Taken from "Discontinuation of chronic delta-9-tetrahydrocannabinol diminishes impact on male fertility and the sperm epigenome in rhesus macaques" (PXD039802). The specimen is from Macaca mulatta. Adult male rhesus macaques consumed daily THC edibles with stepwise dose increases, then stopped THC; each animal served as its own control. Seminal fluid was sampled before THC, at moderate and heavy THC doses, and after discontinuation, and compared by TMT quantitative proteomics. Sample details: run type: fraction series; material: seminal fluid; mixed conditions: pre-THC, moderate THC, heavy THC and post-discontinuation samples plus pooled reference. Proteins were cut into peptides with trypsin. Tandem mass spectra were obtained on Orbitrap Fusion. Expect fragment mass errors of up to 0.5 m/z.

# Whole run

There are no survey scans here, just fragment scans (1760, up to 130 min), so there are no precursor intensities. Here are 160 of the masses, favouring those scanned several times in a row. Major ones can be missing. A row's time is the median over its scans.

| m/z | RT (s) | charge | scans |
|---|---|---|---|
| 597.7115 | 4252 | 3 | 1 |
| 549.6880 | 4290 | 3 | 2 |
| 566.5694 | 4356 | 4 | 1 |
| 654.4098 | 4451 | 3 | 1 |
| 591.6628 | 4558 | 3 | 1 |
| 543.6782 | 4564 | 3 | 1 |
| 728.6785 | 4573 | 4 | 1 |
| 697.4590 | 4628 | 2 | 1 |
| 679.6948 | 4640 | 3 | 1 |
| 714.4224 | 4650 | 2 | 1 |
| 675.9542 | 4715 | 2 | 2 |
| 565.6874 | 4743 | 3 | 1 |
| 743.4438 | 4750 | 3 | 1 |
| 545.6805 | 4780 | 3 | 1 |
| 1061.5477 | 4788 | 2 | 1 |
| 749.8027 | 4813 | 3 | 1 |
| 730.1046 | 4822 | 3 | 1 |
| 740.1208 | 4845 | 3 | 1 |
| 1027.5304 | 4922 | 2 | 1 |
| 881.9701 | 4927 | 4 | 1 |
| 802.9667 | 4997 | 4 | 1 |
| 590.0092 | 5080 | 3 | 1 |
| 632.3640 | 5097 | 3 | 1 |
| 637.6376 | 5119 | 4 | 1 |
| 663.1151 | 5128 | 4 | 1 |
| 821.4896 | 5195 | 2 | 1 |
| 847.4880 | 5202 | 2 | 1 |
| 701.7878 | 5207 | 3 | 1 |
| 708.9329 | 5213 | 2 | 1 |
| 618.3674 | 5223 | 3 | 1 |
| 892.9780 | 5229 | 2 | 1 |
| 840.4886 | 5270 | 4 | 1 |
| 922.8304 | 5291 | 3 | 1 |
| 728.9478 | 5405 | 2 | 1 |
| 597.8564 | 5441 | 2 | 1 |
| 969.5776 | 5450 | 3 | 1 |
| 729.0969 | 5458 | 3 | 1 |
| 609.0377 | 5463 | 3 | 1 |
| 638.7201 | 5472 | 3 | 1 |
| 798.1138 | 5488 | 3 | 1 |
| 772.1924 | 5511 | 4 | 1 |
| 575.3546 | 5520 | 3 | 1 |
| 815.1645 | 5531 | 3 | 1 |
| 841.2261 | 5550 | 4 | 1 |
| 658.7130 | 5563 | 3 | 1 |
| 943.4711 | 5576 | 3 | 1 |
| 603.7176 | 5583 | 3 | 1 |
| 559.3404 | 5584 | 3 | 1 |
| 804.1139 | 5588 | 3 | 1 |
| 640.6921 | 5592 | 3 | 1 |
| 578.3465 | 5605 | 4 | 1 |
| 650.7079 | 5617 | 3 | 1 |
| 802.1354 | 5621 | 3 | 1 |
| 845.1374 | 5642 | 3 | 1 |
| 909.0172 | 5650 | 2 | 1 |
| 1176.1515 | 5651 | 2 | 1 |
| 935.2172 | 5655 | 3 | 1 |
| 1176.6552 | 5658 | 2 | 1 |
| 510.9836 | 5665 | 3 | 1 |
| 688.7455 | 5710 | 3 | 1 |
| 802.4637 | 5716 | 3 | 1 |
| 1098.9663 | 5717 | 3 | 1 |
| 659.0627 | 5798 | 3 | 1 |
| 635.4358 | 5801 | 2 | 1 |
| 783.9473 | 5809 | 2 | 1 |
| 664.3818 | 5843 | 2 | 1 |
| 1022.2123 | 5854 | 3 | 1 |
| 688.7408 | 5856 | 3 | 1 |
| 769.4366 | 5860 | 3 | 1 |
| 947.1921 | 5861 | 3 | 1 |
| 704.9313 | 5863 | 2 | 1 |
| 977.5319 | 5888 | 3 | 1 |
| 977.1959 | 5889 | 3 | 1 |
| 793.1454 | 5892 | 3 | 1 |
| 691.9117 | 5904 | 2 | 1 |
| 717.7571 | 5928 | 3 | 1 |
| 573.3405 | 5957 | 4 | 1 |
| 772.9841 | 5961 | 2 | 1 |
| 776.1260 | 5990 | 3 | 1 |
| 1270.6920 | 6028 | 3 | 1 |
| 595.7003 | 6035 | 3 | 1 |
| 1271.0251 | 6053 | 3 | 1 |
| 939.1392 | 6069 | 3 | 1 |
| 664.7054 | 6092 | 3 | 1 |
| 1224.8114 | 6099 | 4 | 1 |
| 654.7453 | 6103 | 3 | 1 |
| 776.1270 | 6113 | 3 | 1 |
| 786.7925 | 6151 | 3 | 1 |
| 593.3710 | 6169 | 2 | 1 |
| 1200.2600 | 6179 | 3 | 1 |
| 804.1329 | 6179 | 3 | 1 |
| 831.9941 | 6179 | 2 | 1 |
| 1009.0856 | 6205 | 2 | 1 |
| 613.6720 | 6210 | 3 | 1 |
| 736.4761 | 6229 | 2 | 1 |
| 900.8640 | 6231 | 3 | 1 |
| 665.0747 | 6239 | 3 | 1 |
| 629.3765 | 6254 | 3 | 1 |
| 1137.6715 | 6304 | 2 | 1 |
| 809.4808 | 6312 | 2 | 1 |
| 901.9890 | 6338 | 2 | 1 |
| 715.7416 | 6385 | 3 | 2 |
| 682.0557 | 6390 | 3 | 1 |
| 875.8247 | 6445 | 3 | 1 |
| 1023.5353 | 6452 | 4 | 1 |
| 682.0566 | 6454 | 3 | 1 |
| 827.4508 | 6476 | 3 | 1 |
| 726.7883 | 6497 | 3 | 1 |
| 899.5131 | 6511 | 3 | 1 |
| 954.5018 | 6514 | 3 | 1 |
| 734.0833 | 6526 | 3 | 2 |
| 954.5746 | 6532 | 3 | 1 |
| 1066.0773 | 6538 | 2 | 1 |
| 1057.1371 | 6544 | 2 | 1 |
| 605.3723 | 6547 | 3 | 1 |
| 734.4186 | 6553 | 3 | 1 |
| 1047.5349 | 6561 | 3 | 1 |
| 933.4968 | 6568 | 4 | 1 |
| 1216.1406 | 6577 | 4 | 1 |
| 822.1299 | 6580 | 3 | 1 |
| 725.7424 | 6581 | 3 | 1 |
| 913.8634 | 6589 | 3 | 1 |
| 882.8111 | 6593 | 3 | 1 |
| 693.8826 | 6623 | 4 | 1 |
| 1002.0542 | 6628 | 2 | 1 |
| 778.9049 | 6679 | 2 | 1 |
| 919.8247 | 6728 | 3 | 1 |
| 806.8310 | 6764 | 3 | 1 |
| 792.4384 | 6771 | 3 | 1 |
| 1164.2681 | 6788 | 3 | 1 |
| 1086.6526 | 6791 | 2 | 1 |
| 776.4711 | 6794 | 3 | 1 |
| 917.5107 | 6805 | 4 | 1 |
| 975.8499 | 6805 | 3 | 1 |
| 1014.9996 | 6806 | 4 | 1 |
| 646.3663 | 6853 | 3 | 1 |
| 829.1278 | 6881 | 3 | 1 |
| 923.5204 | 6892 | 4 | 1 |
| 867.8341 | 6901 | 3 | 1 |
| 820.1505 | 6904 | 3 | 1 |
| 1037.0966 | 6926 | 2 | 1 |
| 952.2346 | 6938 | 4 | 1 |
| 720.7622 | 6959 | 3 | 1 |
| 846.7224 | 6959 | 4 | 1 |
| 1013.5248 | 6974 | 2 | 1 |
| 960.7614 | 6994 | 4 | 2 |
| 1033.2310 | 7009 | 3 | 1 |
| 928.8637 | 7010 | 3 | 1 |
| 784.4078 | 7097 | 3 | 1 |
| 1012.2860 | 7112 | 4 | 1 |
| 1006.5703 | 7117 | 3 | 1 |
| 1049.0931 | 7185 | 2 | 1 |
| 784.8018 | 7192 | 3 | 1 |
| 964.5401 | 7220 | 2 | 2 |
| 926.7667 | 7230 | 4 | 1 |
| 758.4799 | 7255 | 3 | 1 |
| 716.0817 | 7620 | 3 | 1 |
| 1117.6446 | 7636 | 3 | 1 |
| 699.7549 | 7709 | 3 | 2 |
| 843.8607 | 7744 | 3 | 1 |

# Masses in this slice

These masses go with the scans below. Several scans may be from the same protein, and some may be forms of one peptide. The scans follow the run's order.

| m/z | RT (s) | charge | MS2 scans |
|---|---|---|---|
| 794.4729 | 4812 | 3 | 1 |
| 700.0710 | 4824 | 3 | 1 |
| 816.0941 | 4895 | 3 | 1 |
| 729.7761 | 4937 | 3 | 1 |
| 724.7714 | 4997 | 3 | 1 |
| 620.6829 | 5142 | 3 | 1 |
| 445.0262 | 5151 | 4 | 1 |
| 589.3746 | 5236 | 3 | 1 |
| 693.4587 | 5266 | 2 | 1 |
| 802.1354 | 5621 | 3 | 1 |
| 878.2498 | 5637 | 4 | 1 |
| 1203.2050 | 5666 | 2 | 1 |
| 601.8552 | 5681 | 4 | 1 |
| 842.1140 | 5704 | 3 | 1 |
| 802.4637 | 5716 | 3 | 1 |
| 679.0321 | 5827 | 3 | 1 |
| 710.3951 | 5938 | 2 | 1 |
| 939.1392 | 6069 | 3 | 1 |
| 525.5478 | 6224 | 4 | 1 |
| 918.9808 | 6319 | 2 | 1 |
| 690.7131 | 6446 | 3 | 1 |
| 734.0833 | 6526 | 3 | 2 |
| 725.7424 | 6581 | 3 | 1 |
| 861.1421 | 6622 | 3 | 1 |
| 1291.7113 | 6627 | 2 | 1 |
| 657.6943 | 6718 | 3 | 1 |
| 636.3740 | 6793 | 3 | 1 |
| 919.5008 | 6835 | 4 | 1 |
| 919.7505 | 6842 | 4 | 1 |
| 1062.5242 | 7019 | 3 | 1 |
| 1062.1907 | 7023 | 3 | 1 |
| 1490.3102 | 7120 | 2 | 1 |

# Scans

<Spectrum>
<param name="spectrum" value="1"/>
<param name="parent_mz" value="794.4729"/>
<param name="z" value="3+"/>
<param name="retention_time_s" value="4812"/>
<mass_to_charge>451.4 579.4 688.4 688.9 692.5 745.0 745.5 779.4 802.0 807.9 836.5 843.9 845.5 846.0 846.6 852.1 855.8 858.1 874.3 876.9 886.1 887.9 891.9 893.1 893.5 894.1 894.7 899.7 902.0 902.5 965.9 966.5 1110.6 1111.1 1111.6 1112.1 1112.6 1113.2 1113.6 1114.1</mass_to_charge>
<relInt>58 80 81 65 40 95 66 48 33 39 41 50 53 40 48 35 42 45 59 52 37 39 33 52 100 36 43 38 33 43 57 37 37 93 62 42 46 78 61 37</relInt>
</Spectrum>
Putative peptide: [TMTpro]-SK[TMTpro]EFFQINSLQK[TMTpro], 99%
Protein: glutathione transferase (GSTT2, G8F1C9)
Peak assignments: y(5)+ (893.5) | b(7)++ (745.0) | b(6)++ (688.4) | y(2)+ (579.4) | y(1)+ (451.4) | b(9)++ (845.5) | y(4)+ (779.4) | b(10)++ (902.5) | y(3)+ (692.5) | b(8)++ (802.0)

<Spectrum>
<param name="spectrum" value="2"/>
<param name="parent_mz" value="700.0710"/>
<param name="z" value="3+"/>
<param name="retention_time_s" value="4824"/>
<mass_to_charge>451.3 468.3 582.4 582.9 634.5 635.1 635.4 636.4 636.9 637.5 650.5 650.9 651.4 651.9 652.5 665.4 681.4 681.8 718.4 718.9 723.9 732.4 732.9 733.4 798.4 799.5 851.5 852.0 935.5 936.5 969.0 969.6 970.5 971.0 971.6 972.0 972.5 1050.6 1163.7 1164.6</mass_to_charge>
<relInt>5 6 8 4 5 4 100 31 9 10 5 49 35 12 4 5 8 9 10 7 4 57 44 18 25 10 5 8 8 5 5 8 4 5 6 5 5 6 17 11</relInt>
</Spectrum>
Putative peptide: [TMTpro]-VNFLASNIHYPSK[TMTpro], 99%
Protein: Pantetheinase (EGK_15340, G7MQC4)
Peak assignments: y(3)+ (635.4) | b(10)++ (732.4) | b(9)++ (650.9) | y(3)+ isotope (636.4) | y(4)+ (798.4) | b(8)+ (1163.7) | b(8)+ isotope (1164.6) | y(4)+ isotope (799.5) | y(5)+ (935.5) | y(5)++ (468.3) | b(7)+ (1050.6) | y(1)+ (451.3) | b(3)+ (665.4)

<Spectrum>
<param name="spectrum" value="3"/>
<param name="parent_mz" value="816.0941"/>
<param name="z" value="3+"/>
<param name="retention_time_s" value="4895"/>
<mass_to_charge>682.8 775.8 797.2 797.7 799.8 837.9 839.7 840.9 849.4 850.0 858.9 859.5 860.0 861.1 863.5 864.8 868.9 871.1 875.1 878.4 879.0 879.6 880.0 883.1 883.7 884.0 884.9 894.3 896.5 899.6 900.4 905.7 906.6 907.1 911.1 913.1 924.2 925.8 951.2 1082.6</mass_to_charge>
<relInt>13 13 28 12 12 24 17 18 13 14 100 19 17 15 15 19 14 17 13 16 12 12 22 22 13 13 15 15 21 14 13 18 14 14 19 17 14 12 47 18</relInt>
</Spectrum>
Putative peptide: [TMTpro]-GIFQINSHYWC[Carbamidomethyl]NNGK[TMTpro], 45%
Protein: Lysozyme C (LYZ, P30201), if the peptide is right
Peak assignments: y(5)+ (896.5) | y(6)+ (1082.6) | y(12)++ or b(12)++ (913.1) | b(5)+ (863.5) | b(10)++ (775.8)

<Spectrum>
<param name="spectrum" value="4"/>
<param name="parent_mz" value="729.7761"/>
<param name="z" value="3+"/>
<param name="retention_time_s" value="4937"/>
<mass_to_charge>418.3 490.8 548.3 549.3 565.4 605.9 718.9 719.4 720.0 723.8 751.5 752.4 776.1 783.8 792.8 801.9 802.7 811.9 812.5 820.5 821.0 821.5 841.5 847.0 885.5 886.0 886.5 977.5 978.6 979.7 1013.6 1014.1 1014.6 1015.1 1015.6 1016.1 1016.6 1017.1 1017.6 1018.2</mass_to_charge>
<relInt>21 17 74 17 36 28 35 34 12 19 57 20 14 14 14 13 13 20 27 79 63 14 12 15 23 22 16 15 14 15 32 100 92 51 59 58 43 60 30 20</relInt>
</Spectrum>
Putative peptide: [TMTpro]-LFWPETEK[TMTpro]PK[TMTpro], 99%
Protein: Sodium/nucleoside cotransporter (SLC28A3, F7EYP2)
Peak assignments: b(8)++ (820.5) | y(2)+ (548.3) | b(3)+ (751.5) | b(2)+ (565.4) | y(7)++ (718.9) | y(5)++ (605.9) | y(9)++ (885.5) | b(1)+ (418.3) | b(3)+ isotope (752.4) | precursor-H2O+++ (723.8) | y(2)+ isotope (549.3) | y(3)++ (490.8) | b(5)+ (977.5)

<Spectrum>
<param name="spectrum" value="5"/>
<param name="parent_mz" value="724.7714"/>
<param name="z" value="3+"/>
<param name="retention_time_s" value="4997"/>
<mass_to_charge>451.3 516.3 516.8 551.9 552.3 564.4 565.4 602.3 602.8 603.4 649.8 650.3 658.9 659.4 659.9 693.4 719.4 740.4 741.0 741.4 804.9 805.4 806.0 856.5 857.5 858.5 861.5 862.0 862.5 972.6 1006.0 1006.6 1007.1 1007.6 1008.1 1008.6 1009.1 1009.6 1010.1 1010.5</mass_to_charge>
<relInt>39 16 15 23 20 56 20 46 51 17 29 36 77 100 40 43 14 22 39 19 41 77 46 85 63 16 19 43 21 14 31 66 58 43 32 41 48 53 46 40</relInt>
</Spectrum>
Putative peptide: [TMTpro]-K[TMTpro]MYATIYELK[TMTpro], 99%
Protein: Lipocalin 2 (LCN2, H9H4D4)
Peak assignments: y(4)+ (856.5) | b(8)++ (805.4) | b(6)++ (658.9) | y(2)+ (564.4) | b(5)++ (602.8) | y(3)+ (693.4) | y(1)+ (451.3) | b(6)-H2O++ (649.8) | b(4)++ (551.9) | b(7)++ (740.4) | y(2)+ isotope (565.4) | b(9)++ (861.5) | b(3)++ (516.3)

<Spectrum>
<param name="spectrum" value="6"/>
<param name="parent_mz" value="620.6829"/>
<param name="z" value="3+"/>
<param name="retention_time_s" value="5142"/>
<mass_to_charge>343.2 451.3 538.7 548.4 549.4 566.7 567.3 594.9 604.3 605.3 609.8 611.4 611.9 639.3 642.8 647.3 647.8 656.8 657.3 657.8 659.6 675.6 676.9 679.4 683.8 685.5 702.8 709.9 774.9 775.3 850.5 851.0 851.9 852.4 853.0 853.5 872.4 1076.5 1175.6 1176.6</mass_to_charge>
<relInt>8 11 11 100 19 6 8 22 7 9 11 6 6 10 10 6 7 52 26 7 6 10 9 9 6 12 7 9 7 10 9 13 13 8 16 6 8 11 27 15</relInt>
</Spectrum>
Putative peptide: [TMTpro]-FDASFFGVHPK[TMTpro], 90%
Protein: Fatty acid synthase (FASN, F6PYE7)
Peak assignments: y(2)+ (548.4) | b(9)++ (656.8) | b(8)+ (1175.6) | y(2)+ isotope (549.4) | b(8)+ isotope (1176.6) | y(3)+ (685.5) | y(1)+ (451.3) | b(7)++ (538.7) | b(7)+ (1076.5) | b(2)+ (567.3) | y(3)++ (343.2) | b(5)+ (872.4) | y(8)++ (611.9) | y(9)++ (647.3)

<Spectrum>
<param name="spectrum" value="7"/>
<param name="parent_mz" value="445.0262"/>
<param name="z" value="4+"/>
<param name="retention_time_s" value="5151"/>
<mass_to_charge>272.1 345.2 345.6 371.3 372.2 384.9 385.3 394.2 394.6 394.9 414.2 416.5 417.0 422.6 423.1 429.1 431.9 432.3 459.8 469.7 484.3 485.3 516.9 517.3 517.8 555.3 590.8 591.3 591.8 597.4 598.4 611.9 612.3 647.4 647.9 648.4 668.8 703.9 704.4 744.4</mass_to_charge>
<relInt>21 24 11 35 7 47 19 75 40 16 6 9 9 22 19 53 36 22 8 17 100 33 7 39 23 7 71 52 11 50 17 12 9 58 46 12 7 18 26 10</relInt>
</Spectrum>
Putative peptide: [TMTpro]-HILLHDFLLVPR, 99%
Protein: Lysosomal alpha-glucosidase (GAA, F7AD90)
Peak assignments: y(4)+ (484.3) | b(7)++ (590.8) | b(8)++ (647.4) | y(5)+ (597.4) | b(7)+++ (394.6) | b(6)++ (517.3) | y(3)+ (371.3) | y(4)+ isotope (485.3) | b(9)++ (704.4) | y(2)+ (272.1) | b(9)+++ (469.7) | y(5)+ isotope (598.4) | y(10)++ (611.9) | y(6)+ (744.4) | b(5)++ (459.8) | y(3)+ isotope (372.2) | y(11)++ (668.8) | a(1)+ (414.2)

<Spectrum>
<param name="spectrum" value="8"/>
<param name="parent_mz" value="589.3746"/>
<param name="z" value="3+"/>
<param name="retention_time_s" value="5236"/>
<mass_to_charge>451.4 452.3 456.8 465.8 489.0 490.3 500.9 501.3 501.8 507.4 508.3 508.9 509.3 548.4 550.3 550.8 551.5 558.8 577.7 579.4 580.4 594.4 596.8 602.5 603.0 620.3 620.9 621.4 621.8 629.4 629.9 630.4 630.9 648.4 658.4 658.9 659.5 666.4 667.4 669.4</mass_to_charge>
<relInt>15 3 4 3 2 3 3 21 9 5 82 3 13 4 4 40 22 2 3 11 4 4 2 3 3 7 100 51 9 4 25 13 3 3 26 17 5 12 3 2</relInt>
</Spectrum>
Putative peptide: [TMTpro]-QLLLSAAVSAGK[TMTpro], 99%
Protein: Chitinase-3-like protein 1 (EGK_01783, A0A8J8YDZ9)
Peak assignments: b(10)-H2O++ (620.9) | y(2)+ (508.3) | b(8)++ (550.8) | b(11)++ or y(11)-H2O++ (658.4) | b(10)++ (629.9) | b(7)++ (501.3) | y(1)+ (451.4) | y(4)+ (666.4) | y(3)+ (579.4) | y(3)+ isotope (580.4) | y(1)+ isotope (452.3)

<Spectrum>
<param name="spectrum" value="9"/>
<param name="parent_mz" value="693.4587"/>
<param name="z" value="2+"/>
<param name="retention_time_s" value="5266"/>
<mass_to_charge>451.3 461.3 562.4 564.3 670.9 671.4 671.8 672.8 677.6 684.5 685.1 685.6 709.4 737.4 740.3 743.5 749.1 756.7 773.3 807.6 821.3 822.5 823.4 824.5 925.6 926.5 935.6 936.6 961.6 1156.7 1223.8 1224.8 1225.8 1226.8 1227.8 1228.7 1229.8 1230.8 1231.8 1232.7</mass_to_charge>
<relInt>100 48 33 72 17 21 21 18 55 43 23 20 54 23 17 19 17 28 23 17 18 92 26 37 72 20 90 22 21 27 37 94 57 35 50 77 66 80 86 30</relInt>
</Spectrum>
Putative peptide: [TMTpro]-GVTFLLK[TMTpro], 98%
Protein: Alpha-1-B glycoprotein (A1BG, F7FJQ0)
Peak assignments: y(1)+ (451.3) | b(5)+ (822.5) | b(6)+ (935.6) | y(2)+ (564.3) | y(5)+ (925.6) | y(3)+ (677.6) | b(4)+ (709.4) | b(2)+ (461.3) | precursor-H2O++ (684.5) | y(4)+ (824.5) | b(3)+ (562.4) | b(5)+ isotope (823.4) | b(6)+ isotope (936.6) | y(5)+ isotope (926.5) | y(4)-NH3+ (807.6)

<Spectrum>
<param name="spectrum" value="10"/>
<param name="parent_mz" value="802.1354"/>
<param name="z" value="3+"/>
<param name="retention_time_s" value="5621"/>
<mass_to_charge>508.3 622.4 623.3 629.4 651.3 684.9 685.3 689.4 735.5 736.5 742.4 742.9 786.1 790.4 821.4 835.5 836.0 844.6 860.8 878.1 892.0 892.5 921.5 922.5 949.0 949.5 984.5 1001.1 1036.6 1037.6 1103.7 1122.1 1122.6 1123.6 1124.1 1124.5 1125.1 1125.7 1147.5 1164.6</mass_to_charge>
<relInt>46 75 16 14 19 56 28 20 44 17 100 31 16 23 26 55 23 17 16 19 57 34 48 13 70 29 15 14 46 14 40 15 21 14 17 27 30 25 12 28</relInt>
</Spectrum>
Putative peptide: [TMTpro]-VVSVLTVTHQDWLNGK[TMTpro], 99%
Protein: Ig-like domain-containing protein (F7HL06)
Peak assignments: b(11)++ (742.4) | y(3)+ (622.4) | b(14)++ (949.0) | b(13)++ (892.0) | b(10)++ (684.9) | b(12)++ (835.5) | y(5)+ (921.5) | y(2)+ (508.3) | y(6)+ (1036.6) | y(4)+ (735.5) | b(8)+ (1103.7) | y(7)+ (1164.6) | b(4)+ (689.4) | y(8)++ (651.3) | y(4)+ isotope (736.5) | y(3)+ isotope (623.3) | b(7)-H2O+ (984.5) | y(15)++ (1001.1) | y(6)+ isotope (1037.6) | y(5)+ isotope (922.5) | y(7)-NH3+ (1147.5)

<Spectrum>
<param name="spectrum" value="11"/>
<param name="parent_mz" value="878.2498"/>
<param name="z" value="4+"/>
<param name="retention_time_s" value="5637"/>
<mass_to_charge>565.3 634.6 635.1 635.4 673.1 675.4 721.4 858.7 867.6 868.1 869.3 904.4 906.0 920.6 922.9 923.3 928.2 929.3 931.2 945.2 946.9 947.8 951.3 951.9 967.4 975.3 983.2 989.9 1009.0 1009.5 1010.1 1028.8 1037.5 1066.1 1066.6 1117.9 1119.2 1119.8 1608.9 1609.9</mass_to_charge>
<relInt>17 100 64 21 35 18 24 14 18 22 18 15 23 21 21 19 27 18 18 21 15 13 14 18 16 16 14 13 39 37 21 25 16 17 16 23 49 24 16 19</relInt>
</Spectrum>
Putative peptide: [TMTpro]-TVAVTESQFLIN[Deamidated]GK[TMTpro]PFYFHGVNK[TMTpro], 80%
Protein: Beta-glucuronidase (GUSB, H9YYQ3), if the peptide is right
Peak assignments: y(11)+++ (635.1) | y(12)++ (1009.0) | y(12)+++ (673.1) | y(4)+ (721.4) | y(10)++ (923.3) | b(12)+ isotope (1609.9) | y(11)++ (951.9) | b(4)+ (675.4) | y(2)+ (565.3) | y(13)++ (1066.1) | b(12)+ (1608.9) | y(5)+ (858.7)

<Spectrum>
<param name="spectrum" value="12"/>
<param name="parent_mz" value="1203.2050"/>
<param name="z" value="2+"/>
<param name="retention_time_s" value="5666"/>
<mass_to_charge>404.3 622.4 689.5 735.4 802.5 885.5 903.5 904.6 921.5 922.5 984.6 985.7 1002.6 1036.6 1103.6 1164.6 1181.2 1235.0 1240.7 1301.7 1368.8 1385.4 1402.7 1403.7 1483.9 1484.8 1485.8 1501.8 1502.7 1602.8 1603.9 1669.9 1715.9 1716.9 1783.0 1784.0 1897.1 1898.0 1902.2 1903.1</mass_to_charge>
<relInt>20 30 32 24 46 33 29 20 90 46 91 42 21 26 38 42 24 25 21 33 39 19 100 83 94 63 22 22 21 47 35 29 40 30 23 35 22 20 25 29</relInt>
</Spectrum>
Putative peptide: [TMTpro]-VVSVLTVTHQDWLNGK[TMTpro] via the M+1 peak, 99%
Protein: Ig-like domain-containing protein (F7HL06)
Peak assignments: y(9)+ (1402.7) | b(11)+ (1483.9) | b(7)-H2O+ (984.6) | y(5)+ (921.5) | y(9)+ isotope (1403.7) | b(11)+ isotope (1484.8) | y(11)+ (1602.8) | y(5)+ isotope (922.5) | b(5)+ (802.5) | y(7)+ (1164.6) | b(7)-H2O+ isotope (985.7) | y(12)+ (1715.9) | b(10)+ (1368.8) | b(8)+ (1103.6) | y(11)+ isotope (1603.9) | y(8)+ (1301.7) | b(6)-H2O+ (885.5) | b(4)+ (689.5) | y(12)+ isotope (1716.9) | y(3)+ (622.4) | b(12)+ (1669.9) | y(14)+ isotope (1903.1) | b(6)+ or y(5)-H2O+ (903.5) | y(6)+ (1036.6) | y(14)+ (1902.2) | y(4)+ (735.4) | b(13)+ (1783.0) | y(10)+ (1501.8) | b(14)+ (1897.1) | b(7)+ (1002.6) | y(10)+ isotope (1502.7) | b(9)+ (1240.7) | b(1)+ (404.3) | b(14)+ isotope (1898.0)

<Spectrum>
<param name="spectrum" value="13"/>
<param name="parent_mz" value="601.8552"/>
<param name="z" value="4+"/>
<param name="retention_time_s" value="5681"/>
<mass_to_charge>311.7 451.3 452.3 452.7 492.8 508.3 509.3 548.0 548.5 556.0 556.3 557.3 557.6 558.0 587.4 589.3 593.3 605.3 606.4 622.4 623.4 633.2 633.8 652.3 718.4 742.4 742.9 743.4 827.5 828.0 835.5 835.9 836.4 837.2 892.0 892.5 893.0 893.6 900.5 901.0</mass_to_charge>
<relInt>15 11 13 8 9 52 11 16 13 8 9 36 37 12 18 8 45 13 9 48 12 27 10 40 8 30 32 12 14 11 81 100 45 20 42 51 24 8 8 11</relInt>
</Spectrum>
The same neutral mass as scan 10, at another charge. Recurring here: scan 10's b(11)++, b(12)++, b(13)++, y(2)+ and y(3)+.
Putative peptide: [TMTpro]-VVSVLTVTHQDWLNGK[TMTpro], 90%
Protein: Ig-like domain-containing protein (F7HL06)
Peak assignments: b(12)++ (835.9) | y(2)+ (508.3) | b(13)++ (892.5) | y(3)+ (622.4) | b(11)++ (742.9) | y(3)++ (311.7) | y(3)-NH3+ (605.3) | y(3)+ isotope (623.4) | y(1)+ (451.3) | y(2)+ isotope (509.3) | y(4)-NH3+ (718.4)

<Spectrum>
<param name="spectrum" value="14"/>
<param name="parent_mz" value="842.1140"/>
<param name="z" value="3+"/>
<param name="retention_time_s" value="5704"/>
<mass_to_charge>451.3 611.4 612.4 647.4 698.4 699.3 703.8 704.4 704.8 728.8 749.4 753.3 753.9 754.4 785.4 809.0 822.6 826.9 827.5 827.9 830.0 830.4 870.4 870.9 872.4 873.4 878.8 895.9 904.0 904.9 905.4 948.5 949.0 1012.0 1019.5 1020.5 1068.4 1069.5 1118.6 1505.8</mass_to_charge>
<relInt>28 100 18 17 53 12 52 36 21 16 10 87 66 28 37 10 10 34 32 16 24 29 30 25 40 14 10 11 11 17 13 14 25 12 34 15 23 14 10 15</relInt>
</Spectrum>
Putative peptide: [TMTpro]-LFQQSC[Carbamidomethyl]PAGLVFSSSC[Carbamidomethyl]K[TMTpro], 99%
Protein: Chitotriosidase-1 (CHIT1, F7E1Y2)
Peak assignments: y(2)+ (611.4) | b(11)++ (753.3) | y(3)+ (698.4) | b(10)++ (703.8) | y(5)+ (872.4) | y(4)+ (785.4) | b(12)++ (826.9) | y(6)+ (1019.5) | b(13)++ (870.4) | y(1)+ (451.3) | b(6)+ (1068.4) | y(2)+ isotope (612.4) | b(9)++ (647.4) | b(14)-H2O++ (904.9) | y(11)++ (728.8) | y(6)+ isotope (1020.5) | b(11)+ (1505.8) | y(5)+ isotope (873.4) | b(6)+ isotope (1069.5) | b(15)-H2O++ (948.5) | y(3)+ isotope (699.3) | y(12)++ (809.0) | y(7)+ (1118.6)

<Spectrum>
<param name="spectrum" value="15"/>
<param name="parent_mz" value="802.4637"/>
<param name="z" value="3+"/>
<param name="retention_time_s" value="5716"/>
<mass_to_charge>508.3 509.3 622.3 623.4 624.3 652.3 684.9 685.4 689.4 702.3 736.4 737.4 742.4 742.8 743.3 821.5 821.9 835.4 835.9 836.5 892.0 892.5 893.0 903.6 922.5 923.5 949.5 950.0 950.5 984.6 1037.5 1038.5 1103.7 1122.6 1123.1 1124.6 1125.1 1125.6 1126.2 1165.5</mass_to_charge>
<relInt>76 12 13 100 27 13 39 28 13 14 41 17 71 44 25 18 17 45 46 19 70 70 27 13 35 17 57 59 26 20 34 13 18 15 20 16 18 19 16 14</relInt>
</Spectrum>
Compared with scan 13, this peptide measures about 0.98 Da heavier. The peaks in common include scan 13's b(11)++, b(12)++, b(13)++ and y(2)+.
Putative peptide: [TMTpro]-VVSVLTVTHQDWLN[Deamidated]GK[TMTpro], 98%
Protein: Ig-like domain-containing protein (F7HL06)
Peak assignments: y(3)+ (623.4) | y(2)+ (508.3) | b(11)++ (742.4) | b(13)++ (892.5) | b(14)++ (950.0) | b(12)++ (835.9) | y(4)+ (736.4) | b(10)++ (684.9) | y(5)+ (922.5) | y(6)+ (1037.5) | y(3)+ isotope (624.3) | b(7)-H2O+ (984.6) | b(8)+ (1103.7) | y(5)+ isotope (923.5) | y(4)+ isotope (737.4) | y(9)++ (702.3) | y(7)+ (1165.5) | y(8)++ (652.3) | b(4)+ (689.4) | y(6)+ isotope (1038.5) | b(6)+ (903.6) | y(2)+ isotope (509.3)

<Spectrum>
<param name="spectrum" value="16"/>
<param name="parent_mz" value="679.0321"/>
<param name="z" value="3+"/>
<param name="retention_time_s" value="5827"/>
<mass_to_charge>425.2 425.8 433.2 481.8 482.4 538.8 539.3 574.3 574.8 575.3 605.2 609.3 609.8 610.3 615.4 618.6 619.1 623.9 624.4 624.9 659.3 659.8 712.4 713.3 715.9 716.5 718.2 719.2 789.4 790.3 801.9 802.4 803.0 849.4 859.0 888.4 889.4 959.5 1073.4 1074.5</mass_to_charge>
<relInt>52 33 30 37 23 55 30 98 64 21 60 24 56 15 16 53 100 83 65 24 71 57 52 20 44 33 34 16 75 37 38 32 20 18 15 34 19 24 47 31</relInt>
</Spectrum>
Putative peptide: [TMTpro]-IFFHLNAVALGDGGHY, 99%
Protein: Alpha-1-B glycoprotein (A1BG, F7FJQ0)
Peak assignments: b(7)++ (574.3) | b(8)++ (623.9) | y(8)+ (789.4) | b(9)++ (659.3) | y(6)+ (605.2) | b(6)++ (538.8) | b(3)+ (712.4) | b(4)++ (425.2) | y(11)+ (1073.4) | b(10)++ (715.9) | b(12)++ (801.9) | y(8)+ isotope (790.3) | b(5)++ (481.8) | y(9)+ (888.4) | y(7)+ (718.2) | y(11)+ isotope (1074.5) | y(4)+ (433.2) | y(10)+ (959.5) | b(3)+ isotope (713.3) | y(9)+ isotope (889.4) | b(4)+ (849.4) | b(8)-NH3++ or b(8)-H2O++ (615.4) | y(7)+ isotope (719.2) | b(14)++ (859.0)

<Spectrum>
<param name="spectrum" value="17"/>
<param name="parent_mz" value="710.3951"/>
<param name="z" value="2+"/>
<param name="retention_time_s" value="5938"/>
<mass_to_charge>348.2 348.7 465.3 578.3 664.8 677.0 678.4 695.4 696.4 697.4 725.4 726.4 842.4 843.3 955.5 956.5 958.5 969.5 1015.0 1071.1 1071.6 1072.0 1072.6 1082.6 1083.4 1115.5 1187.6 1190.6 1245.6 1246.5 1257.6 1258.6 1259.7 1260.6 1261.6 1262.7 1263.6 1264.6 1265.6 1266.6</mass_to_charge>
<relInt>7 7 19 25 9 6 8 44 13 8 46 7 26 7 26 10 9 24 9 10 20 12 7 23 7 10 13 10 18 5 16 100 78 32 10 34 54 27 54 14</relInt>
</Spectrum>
Putative peptide: [TMTpro]-C[Carbamidomethyl]IFPFIYR, 99%
Protein: Epididymal sperm-binding protein 1 (ELSPBP1, D1YSI4)
Peak assignments: b(3)+ (725.4) | y(5)+ (695.4) | y(7)+ (955.5) | y(6)+ (842.4) | b(2)+ (578.3) | b(5)+ (969.5) | b(6)+ (1082.6) | b(1)+ (465.3) | b(7)+ (1245.6) | y(5)+ isotope (696.4) | y(7)+ isotope (956.5) | y(5)-NH3+ (678.4) | b(6)+ isotope (1083.4) | b(3)+ isotope (726.4) | y(6)+ isotope (843.3) | y(5)++ (348.2) | b(7)+ isotope (1246.5)

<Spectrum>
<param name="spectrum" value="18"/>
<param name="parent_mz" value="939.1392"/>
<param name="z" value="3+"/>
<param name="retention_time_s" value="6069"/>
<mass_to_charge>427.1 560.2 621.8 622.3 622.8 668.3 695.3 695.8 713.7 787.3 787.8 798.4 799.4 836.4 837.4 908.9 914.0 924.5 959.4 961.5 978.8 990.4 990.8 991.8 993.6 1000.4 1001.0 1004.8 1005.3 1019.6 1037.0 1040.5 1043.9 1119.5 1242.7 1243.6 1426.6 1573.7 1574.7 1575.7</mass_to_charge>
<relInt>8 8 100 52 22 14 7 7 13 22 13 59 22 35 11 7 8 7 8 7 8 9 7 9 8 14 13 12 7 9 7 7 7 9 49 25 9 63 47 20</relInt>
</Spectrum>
Putative peptide: [TMTpro]-AQM[Oxidation]GQPWC[Carbamidomethyl]FFPPSYPSYK[TMTpro], 90%
Protein: Lysosomal alpha-glucosidase (GAA, F7AD90)
Peak assignments: y(8)++ (621.8) | b(10)+ (1573.7) | y(4)+ (798.4) | y(8)+ (1242.7) | b(10)+ isotope (1574.7) | b(5)+ (836.4) | y(8)+ isotope (1243.6) | b(10)++ (787.3) | y(4)+ isotope (799.4) | b(14)-H2O++ (1000.4) | b(9)++ (713.7) | b(5)+ isotope (837.4) | y(13)++ (990.4) | b(7)+ (1119.5) | b(9)+ (1426.6) | b(7)++ (560.2) | y(5)+ (961.5) | y(9)++ (695.8)

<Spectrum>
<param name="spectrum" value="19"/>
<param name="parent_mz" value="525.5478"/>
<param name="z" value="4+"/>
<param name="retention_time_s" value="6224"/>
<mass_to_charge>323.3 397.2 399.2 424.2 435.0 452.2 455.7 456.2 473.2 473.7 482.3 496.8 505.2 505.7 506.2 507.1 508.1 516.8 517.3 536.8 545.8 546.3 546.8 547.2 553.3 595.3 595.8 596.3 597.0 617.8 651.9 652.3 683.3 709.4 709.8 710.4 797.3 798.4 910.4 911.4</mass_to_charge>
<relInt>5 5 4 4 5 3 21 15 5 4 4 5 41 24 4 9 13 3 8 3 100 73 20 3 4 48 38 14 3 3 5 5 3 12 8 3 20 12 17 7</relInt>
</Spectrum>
Putative peptide: [TMTpro]-FTEDLVGSVVHVLSHR, 99%
Protein: MTOR-associated protein MEAK7 (EGK_13066, G7NPF2)
Peak assignments: y(10)++ (545.8) | y(11)++ (595.3) | b(6)++ (505.2) | b(5)++ (455.7) | b(4)+ (797.3) | b(5)+ (910.4) | y(13)++ (709.4) | b(4)+ isotope (798.4) | y(9)++ (517.3) | b(5)+ isotope (911.4) | y(12)++ (651.9) | y(3)+ (399.2) | b(2)+ (553.3) | b(1)+ (452.2)

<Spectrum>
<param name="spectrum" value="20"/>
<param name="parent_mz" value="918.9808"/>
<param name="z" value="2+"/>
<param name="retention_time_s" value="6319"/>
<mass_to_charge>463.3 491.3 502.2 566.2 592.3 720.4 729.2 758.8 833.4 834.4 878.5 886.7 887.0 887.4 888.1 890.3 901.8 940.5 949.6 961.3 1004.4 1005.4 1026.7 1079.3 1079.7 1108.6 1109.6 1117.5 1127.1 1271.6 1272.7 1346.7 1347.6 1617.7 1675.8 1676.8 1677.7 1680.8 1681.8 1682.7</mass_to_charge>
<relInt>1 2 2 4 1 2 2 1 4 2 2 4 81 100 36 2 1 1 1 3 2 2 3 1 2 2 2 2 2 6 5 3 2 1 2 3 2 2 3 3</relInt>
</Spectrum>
Putative peptide: [TMTpro]-WTQLGAFYPFM[Oxidation]R, 90%
Protein: Lysosomal alpha-glucosidase (GAA, F7AD90)
Peak assignments: b(8)+ (1271.6) | b(8)+ isotope (1272.7) | b(4)+ (833.4) | y(4)+ (566.2) | y(11)+ (1346.7) | y(8)+ (1004.4) | y(11)+ isotope (1347.6) | b(1)+ (491.3) | b(3)+ (720.4) | y(9)+ (1117.5) | b(7)+ (1108.6) | y(8)+ isotope (1005.4) | b(4)+ isotope (834.4) | a(1)+ (463.3) | b(2)+ (592.3)

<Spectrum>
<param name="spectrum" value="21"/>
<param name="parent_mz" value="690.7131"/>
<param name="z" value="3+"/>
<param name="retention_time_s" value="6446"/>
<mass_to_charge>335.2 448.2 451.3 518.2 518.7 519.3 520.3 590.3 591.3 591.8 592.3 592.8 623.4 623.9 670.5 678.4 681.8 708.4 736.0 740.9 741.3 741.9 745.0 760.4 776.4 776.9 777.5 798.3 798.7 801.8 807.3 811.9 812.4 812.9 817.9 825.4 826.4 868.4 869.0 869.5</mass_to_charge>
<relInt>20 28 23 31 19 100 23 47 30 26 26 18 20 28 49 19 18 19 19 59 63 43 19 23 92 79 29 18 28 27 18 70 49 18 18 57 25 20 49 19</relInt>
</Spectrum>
Putative peptide: [TMTpro]-ASFSQPLFQAVAAIC[Carbamidomethyl]R, 90%
Protein: FERM domain containing kindlin 3 (FERMT3, F6RK76)
Peak assignments: y(4)+ (519.3) | b(12)++ (776.4) | b(13)++ (811.9) | b(11)++ (741.3) | b(5)+ (825.4) | b(14)++ (869.0) | y(5)+ (590.3) | y(9)++ (518.2) | y(3)+ (448.2) | b(8)++ (591.8) | b(5)+ isotope (826.4) | y(7)+ (760.4) | y(4)+ isotope (520.3) | y(11)++ (623.4) | y(2)+ (335.2)

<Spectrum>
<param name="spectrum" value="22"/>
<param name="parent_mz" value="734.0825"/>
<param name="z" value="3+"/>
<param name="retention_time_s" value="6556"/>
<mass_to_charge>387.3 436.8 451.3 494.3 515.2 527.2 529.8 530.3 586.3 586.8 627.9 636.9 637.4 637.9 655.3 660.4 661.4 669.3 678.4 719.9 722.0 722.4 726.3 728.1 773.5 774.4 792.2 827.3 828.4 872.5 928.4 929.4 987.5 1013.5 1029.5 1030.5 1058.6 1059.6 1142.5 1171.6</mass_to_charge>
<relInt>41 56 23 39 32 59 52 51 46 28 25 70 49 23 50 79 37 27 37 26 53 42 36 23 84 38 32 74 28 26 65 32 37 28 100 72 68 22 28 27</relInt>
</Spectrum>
Putative peptide: [TMTpro]-IIEIVDAITTTAQSHQR, 99%
Protein: ATP-dependent 6-phosphofructokinase (PFKM, F6WXS8)
Peak assignments: y(9)+ (1029.5) | b(4)+ or b(12)++ (773.5) | b(3)+ (660.4) | y(7)+ (827.3) | y(9)+ isotope (1030.5) | b(9)++ (636.9) | b(7)+ (1058.6) | y(8)+ (928.4) | y(4)+ (527.2) | y(5)+ (655.3) | b(8)++ (586.3) | b(10)-H2O++ (678.4) | b(6)+ (987.5) | b(3)+ isotope (661.4) | y(6)+ (726.3) | y(8)+ isotope (929.4) | y(9)++ (515.2) | y(10)+ (1142.5) | y(7)+ isotope (828.4) | b(16)++ (1013.5) | b(8)+ (1171.6) | b(5)+ (872.5) | b(9)-H2O++ (627.9) | precursor-H2O+++ (728.1) | b(7)+ isotope (1059.6)

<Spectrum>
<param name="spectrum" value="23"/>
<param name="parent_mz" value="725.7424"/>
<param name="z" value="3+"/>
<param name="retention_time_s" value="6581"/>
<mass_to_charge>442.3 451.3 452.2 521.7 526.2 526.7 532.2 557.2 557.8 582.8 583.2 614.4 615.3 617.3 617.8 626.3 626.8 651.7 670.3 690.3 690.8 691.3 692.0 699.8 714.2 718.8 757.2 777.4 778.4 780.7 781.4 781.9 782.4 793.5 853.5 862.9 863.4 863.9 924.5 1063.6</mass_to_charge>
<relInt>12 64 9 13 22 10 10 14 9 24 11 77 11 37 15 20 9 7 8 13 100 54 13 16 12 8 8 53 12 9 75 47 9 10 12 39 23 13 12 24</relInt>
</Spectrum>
Putative peptide: [TMTpro]-QELSFAALSFYYK[TMTpro], 90%
Protein: Fatty acid synthase (FASN, F6PYE7)
Peak assignments: b(10)-H2O++ (690.8) | y(2)+ (614.4) | b(11)++ (781.4) | y(1)+ (451.3) | y(3)+ (777.4) | b(12)++ (862.9) | b(9)-H2O++ (617.3) | b(8)++ (582.8) | b(7)++ (526.2) | b(9)++ (626.3) | b(10)++ (699.8) | y(4)+ (924.5) | y(3)+ isotope (778.4) | y(2)+ isotope (615.3) | y(1)+ isotope (452.2)

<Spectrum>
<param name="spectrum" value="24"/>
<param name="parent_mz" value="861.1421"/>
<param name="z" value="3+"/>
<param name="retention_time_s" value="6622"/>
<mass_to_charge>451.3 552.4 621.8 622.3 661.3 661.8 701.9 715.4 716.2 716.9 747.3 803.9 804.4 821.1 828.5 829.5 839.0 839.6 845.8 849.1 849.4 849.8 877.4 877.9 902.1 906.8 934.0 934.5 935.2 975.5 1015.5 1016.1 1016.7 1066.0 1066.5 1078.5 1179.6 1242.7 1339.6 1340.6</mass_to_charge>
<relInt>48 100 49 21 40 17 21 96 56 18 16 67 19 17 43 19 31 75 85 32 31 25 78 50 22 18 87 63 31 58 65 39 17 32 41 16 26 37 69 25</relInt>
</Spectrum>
Putative peptide: [TMTpro]-GVLNFGGETC[Carbamidomethyl]PGLFLYTK[TMTpro], 99%
Protein: Plasma kallikrein-like protein 4 (EGK_12842, G7NPW3)
Peak assignments: y(2)+ (552.4) | y(3)+ (715.4) | b(15)++ (934.0) | y(12)++ (845.8) | b(14)++ (877.4) | b(10)+ (1339.6) | b(13)++ (803.9) | b(16)++ (1015.5) | y(5)+ (975.5) | y(3)+ isotope (716.2) | y(8)++ (621.8) | y(1)+ (451.3) | y(4)+ (828.5) | b(17)++ (1066.5) | b(10)-H2O++ (661.3) | y(8)+ (1242.7) | b(9)+ (1179.6) | b(10)+ isotope (1340.6) | y(9)++ (701.9) | y(4)+ isotope (829.5) | b(8)+ (1078.5) | b(12)++ (747.3)

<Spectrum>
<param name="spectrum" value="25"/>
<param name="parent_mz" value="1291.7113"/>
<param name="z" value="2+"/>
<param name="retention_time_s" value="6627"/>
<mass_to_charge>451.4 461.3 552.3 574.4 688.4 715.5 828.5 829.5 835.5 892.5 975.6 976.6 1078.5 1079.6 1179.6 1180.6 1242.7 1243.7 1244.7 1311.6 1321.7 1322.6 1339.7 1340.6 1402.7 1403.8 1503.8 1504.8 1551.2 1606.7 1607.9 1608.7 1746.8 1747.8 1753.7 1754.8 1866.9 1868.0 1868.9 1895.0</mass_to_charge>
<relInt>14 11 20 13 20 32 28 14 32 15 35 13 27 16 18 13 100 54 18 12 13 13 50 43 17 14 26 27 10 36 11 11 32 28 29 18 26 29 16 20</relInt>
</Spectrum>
Putative peptide: [TMTpro]-GVLNFGGETC[Carbamidomethyl]PGLFLYTK[TMTpro] via the M+1 peak, 99%
Protein: Plasma kallikrein-like protein 4 (EGK_12842, G7NPW3)
Peak assignments: y(8)+ (1242.7) | y(8)+ isotope (1243.7) | b(10)+ (1339.7) | b(10)+ isotope (1340.6) | b(13)+ (1606.7) | y(5)+ (975.6) | b(5)+ (835.5) | y(13)+ (1746.8) | y(3)+ (715.5) | b(14)+ (1753.7) | b(15)+ isotope (1868.0) | y(13)+ isotope (1747.8) | y(4)+ (828.5) | b(8)+ (1078.5) | y(10)+ isotope (1504.8) | b(15)+ (1866.9) | y(10)+ (1503.8) | y(2)+ (552.3) | b(4)+ (688.4) | b(14)+ isotope (1754.8) | b(9)+ (1179.6) | y(9)+ (1402.7) | b(8)+ isotope (1079.6) | b(6)+ (892.5) | y(1)+ (451.4) | y(4)+ isotope (829.5) | y(9)+ isotope (1403.8) | b(3)+ (574.4) | y(5)+ isotope (976.6) | b(10)-H2O+ (1321.7) | b(9)+ isotope (1180.6) | b(13)+ isotope (1607.9) | b(2)+ (461.3)

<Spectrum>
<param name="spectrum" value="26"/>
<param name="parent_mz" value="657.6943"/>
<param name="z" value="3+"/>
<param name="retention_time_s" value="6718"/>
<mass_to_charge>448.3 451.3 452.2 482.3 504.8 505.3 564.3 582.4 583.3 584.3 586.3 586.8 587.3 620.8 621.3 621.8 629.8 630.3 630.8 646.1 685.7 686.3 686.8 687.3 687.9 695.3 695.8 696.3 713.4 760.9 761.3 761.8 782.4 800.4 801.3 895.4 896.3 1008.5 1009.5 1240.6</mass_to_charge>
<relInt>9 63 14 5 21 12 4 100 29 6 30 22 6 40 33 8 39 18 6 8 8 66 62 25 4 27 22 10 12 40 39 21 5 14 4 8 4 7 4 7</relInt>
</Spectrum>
Putative peptide: [TMTpro]-TDFNILYSMMK[TMTpro], 99%
Protein: alpha-1,6-mannosyl-glycoprotein 6-beta-N-acetylglucosaminyltransferase (MGAT5, G7NB12)
Peak assignments: y(2)+ (582.4) | b(9)-H2O++ (686.3) | y(1)+ (451.3) | b(10)++ (760.9) | b(8)-H2O++ (620.8) | b(8)++ (629.8) | b(7)++ (586.3) | y(2)+ isotope (583.3) | b(9)++ (695.8) | b(6)++ (504.8) | y(1)+ isotope (452.2) | y(4)+ (800.4) | y(3)+ (713.4) | b(5)++ (448.3) | b(5)+ (895.4) | b(8)-H2O+ (1240.6) | b(6)+ (1008.5) | y(5)++ (482.3) | y(4)+ isotope (801.3) | b(5)+ isotope (896.3) | y(2)-H2O+ (564.3) | b(6)+ isotope (1009.5)

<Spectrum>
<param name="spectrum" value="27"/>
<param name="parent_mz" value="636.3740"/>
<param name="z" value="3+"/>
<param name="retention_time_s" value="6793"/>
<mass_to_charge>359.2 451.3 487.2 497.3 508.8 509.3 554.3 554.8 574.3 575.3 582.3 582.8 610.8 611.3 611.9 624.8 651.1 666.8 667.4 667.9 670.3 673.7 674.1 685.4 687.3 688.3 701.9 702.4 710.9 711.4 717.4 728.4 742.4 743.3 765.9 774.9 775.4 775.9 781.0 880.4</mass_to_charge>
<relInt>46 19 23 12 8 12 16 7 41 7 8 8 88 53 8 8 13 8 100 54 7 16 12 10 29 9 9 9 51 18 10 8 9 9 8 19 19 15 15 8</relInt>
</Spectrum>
Putative peptide: [TMTpro]-GLELYLNLLSQPSR, 90%
Protein: glutathione transferase (GSTT2, G8F1C9)
Peak assignments: b(9)++ (667.4) | b(8)++ (610.8) | b(10)++ (710.9) | y(3)+ (359.2) | y(5)+ (574.3) | y(6)+ (687.3) | y(4)+ (487.2) | b(11)++ (775.4) | b(7)++ (554.3) | b(4)+ (717.4) | b(10)-H2O++ (701.9) | y(6)+ isotope (688.3) | b(11)-H2O++ (765.9) | b(5)+ (880.4) | y(5)+ isotope (575.3) | y(6)-NH3+ (670.3)

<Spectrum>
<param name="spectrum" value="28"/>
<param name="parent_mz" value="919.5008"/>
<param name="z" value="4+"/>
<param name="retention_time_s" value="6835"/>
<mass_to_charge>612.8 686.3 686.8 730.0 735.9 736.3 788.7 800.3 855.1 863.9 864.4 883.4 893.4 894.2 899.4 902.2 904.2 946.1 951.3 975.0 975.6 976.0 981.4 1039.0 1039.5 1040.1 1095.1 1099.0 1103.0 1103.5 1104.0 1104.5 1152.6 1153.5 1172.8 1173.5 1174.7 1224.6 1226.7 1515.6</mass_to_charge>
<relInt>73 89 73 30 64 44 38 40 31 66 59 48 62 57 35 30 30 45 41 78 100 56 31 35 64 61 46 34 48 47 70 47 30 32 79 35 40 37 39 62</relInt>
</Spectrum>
Putative peptide: [TMTpro]-RADLTYAEFVQQYAFVRPVILQGLTDNSR, 90%
Protein: JmjC domain-containing protein 8 (JMJD8, F6VA76)
Peak assignments: b(9)++ (686.3) | y(17)++ (975.0) | b(8)++ (612.8) | b(16)++ (1104.0) | b(12)++ (863.9) | b(10)++ or y(19)+++ (735.9) | y(18)++ (1039.5) | y(16)++ (893.4) | y(19)++ (1103.0) | b(17)+++ (788.7) | b(8)+ (1224.6) | b(14)++ (981.4) | y(20)++ (1152.6)

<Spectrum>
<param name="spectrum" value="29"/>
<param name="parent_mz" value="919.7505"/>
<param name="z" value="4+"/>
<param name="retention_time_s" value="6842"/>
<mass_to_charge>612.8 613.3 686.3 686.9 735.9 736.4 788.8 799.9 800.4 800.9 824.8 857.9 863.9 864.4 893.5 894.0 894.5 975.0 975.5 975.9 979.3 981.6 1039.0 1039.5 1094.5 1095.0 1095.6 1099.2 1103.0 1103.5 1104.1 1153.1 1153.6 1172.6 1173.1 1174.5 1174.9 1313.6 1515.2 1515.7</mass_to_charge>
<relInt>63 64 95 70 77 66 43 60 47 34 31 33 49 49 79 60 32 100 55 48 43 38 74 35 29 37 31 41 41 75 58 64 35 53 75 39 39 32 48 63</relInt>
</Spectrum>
Putative peptide: [TMTpro]-RADLTYAEFVQQYAFVRPVILQGLTDNSR via the M+1 peak, 75%
Protein: JmjC domain-containing protein 8 (JMJD8, F6VA76), if the peptide is right
Peak assignments: y(17)++ (975.0) | y(16)++ (893.5) | b(10)++ or y(19)+++ (735.9) | y(19)++ (1103.5) | y(18)++ (1039.0) | y(20)++ (1153.1) | b(8)++ (612.8) | b(11)++ (799.9) | b(16)++ (1104.1) | b(12)++ (863.9) | y(26)++ (1515.2) | y(15)++ (857.9) | b(7)+ (1095.6)

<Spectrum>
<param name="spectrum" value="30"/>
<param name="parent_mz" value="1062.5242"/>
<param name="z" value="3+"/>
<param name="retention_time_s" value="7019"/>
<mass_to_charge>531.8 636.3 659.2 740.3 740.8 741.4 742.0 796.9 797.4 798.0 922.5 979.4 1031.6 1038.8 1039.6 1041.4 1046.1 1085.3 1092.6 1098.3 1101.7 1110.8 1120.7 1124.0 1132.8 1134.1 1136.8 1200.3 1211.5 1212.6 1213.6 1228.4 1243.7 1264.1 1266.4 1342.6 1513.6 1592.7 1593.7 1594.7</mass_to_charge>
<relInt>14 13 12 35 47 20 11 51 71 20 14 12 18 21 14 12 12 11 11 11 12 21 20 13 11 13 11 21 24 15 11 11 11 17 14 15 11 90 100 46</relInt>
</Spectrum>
Putative peptide: no peptide assigned

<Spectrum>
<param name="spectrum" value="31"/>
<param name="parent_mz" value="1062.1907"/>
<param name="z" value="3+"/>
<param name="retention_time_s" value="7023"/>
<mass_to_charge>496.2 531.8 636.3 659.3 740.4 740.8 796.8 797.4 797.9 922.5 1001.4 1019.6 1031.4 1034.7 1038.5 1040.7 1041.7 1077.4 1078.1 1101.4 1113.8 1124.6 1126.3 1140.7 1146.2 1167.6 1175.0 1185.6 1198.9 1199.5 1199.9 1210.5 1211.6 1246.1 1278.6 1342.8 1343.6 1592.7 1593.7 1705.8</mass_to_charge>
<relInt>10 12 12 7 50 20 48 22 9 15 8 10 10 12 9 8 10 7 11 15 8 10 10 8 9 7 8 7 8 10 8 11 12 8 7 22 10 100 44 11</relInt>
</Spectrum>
Putative peptide: [TMTpro]-AFISQASAMMHLPATIGDYTDFYSSR, 90%
Protein: Fumarylacetoacetase (FAH, A0A5F7ZA43)
Peak assignments: y(14)+ (1592.7) | b(11)++ (740.4) | y(14)++ or b(12)++ (796.8) | y(14)+ isotope (1593.7) | b(10)+ (1342.8) | b(6)+ (922.5) | b(9)+ (1211.6) | b(3)+ (636.3) | y(10)+ (1210.5) | y(15)+ (1705.8) | b(10)+ isotope (1343.6) | y(8)+ (1038.5) | y(5)+ (659.3) | y(21)++ (1167.6)

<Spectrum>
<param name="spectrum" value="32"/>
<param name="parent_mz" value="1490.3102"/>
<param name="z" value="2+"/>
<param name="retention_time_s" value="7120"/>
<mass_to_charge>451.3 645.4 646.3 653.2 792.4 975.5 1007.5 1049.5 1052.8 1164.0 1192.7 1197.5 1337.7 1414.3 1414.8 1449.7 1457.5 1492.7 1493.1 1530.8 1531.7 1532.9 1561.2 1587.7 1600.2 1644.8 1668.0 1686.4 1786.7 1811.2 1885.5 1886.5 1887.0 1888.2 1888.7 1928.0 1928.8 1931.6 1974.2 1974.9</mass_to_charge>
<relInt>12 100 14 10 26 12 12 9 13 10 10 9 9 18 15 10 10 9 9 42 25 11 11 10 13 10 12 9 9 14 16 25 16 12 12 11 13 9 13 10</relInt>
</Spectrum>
Putative peptide: [TMTpro]-STC[Carbamidomethyl]PPC[Carbamidomethyl]PAELLGGPSVFLFPPK[TMTpro], 90%
Protein: Ig-like domain-containing protein (F7HL06)
Peak assignments: y(3)+ (645.4) | b(11)+ (1530.8) | y(4)+ (792.4) | b(11)+ isotope (1531.7) | y(3)+ isotope (646.3) | b(16)+ isotope (1928.8) | y(6)+ (1052.8) | y(1)+ (451.3) | b(6)+ (1007.5) | b(16)+ (1928.0) | y(19)++ (1164.0) | b(12)+ (1587.7) | b(3)+ (653.2) | y(11)+ (1449.7) | b(13)+ (1644.8)

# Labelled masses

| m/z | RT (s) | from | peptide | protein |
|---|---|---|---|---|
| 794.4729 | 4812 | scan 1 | [TMTpro]-SK[TMTpro]EFFQINSLQK[TMTpro] | GSTT2 |
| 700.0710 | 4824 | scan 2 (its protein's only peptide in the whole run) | [TMTpro]-VNFLASNIHYPSK[TMTpro] | Pantetheinase (G7MQC4) (rests on one peptide) |
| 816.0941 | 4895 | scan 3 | [TMTpro]-GIFQINSHYWC[Carbamidomethyl]NNGK[TMTpro] (only a guess) | LYZ, if the peptide is right |
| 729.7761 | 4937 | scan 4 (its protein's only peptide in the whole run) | [TMTpro]-LFWPETEK[TMTpro]PK[TMTpro] | SLC28A3 (rests on one peptide) |
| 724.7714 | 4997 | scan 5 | [TMTpro]-K[TMTpro]MYATIYELK[TMTpro] | LCN2 |
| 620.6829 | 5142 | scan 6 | [TMTpro]-FDASFFGVHPK[TMTpro] | FASN |
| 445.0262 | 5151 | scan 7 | [TMTpro]-HILLHDFLLVPR | GAA |
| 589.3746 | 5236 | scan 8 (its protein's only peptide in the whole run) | [TMTpro]-QLLLSAAVSAGK[TMTpro] | Chitinase-3-like protein 1 (A0A8J8YDZ9) (rests on one peptide) |
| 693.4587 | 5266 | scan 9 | [TMTpro]-GVTFLLK[TMTpro] | A1BG |
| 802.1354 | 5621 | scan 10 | [TMTpro]-VVSVLTVTHQDWLNGK[TMTpro] | Ig-like domain-containing protein (F7HL06) |
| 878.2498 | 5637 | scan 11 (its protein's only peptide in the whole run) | [TMTpro]-TVAVTESQFLIN[Deamidated]GK[TMTpro]PFYFHGVNK[TMTpro] (uncertain) | GUSB, if the peptide is right (rests on one peptide) |
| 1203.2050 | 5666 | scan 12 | [TMTpro]-VVSVLTVTHQDWLNGK[TMTpro] via the M+1 peak | Ig-like domain-containing protein (F7HL06) |
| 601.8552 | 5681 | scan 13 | [TMTpro]-VVSVLTVTHQDWLNGK[TMTpro] | Ig-like domain-containing protein (F7HL06) |
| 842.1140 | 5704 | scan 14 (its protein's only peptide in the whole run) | [TMTpro]-LFQQSC[Carbamidomethyl]PAGLVFSSSC[Carbamidomethyl]K[TMTpro] | CHIT1 (rests on one peptide) |
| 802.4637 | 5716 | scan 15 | [TMTpro]-VVSVLTVTHQDWLN[Deamidated]GK[TMTpro] | Ig-like domain-containing protein (F7HL06) |
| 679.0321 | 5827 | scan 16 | [TMTpro]-IFFHLNAVALGDGGHY | A1BG |
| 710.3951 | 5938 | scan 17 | [TMTpro]-C[Carbamidomethyl]IFPFIYR | ELSPBP1 |
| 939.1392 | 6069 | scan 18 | [TMTpro]-AQM[Oxidation]GQPWC[Carbamidomethyl]FFPPSYPSYK[TMTpro] | GAA |
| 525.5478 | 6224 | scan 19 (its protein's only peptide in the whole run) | [TMTpro]-FTEDLVGSVVHVLSHR | MTOR-associated protein MEAK7 (G7NPF2) (rests on one peptide) |
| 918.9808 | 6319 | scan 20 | [TMTpro]-WTQLGAFYPFM[Oxidation]R | GAA |
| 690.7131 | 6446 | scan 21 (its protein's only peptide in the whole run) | [TMTpro]-ASFSQPLFQAVAAIC[Carbamidomethyl]R | FERMT3 (rests on one peptide) |
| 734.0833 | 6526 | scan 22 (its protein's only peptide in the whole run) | [TMTpro]-IIEIVDAITTTAQSHQR | PFKM (rests on one peptide) |
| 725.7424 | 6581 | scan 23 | [TMTpro]-QELSFAALSFYYK[TMTpro] | FASN |
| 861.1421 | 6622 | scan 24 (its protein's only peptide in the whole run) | [TMTpro]-GVLNFGGETC[Carbamidomethyl]PGLFLYTK[TMTpro] | Plasma kallikrein-like protein 4 (G7NPW3) (rests on one peptide) |
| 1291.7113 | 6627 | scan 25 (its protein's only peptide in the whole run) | [TMTpro]-GVLNFGGETC[Carbamidomethyl]PGLFLYTK[TMTpro] via the M+1 peak | Plasma kallikrein-like protein 4 (G7NPW3) (rests on one peptide) |
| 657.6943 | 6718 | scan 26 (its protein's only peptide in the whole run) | [TMTpro]-TDFNILYSMMK[TMTpro] | MGAT5 (rests on one peptide) |
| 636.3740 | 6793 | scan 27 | [TMTpro]-GLELYLNLLSQPSR | GSTT2 |
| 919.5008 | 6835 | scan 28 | [TMTpro]-RADLTYAEFVQQYAFVRPVILQGLTDNSR | JMJD8 |
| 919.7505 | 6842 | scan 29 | [TMTpro]-RADLTYAEFVQQYAFVRPVILQGLTDNSR via the M+1 peak (uncertain) | JMJD8, if the peptide is right |
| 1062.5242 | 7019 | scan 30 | no label | - |
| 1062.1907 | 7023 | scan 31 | [TMTpro]-AFISQASAMMHLPATIGDYTDFYSSR | FAH |
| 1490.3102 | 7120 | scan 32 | [TMTpro]-STC[Carbamidomethyl]PPC[Carbamidomethyl]PAELLGGPSVFLFPPK[TMTpro] | Ig-like domain-containing protein (F7HL06) |

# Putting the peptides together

- Scans 1 and 27: 2 peptides of glutathione transferase (GSTT2, G8F1C9). These scans cover residues 2-15 and 42-53 of its 244 residues.
- Scans 6 and 23: 2 peptides of Fatty acid synthase (FASN, F6PYE7). These scans cover residues 126-136 and 2479-2491 of its 2576 residues.
- Scans 7, 18 and 20: 3 peptides of Lysosomal alpha-glucosidase (GAA, F7AD90). These scans cover residues 29-40, 120-137 and 661-672 of its 952 residues.
- Scans 9 and 16: 2 peptides of Alpha-1-B glycoprotein (A1BG, F7FJQ0). These scans cover residues 193-199 and 310-325 of its 549 residues.
- Scans 10, 12, 13, 15 and 32: 2 peptides of Ig-like domain-containing protein (F7HL06). These scans cover residues 142-163 and 219-234 of its 438 residues.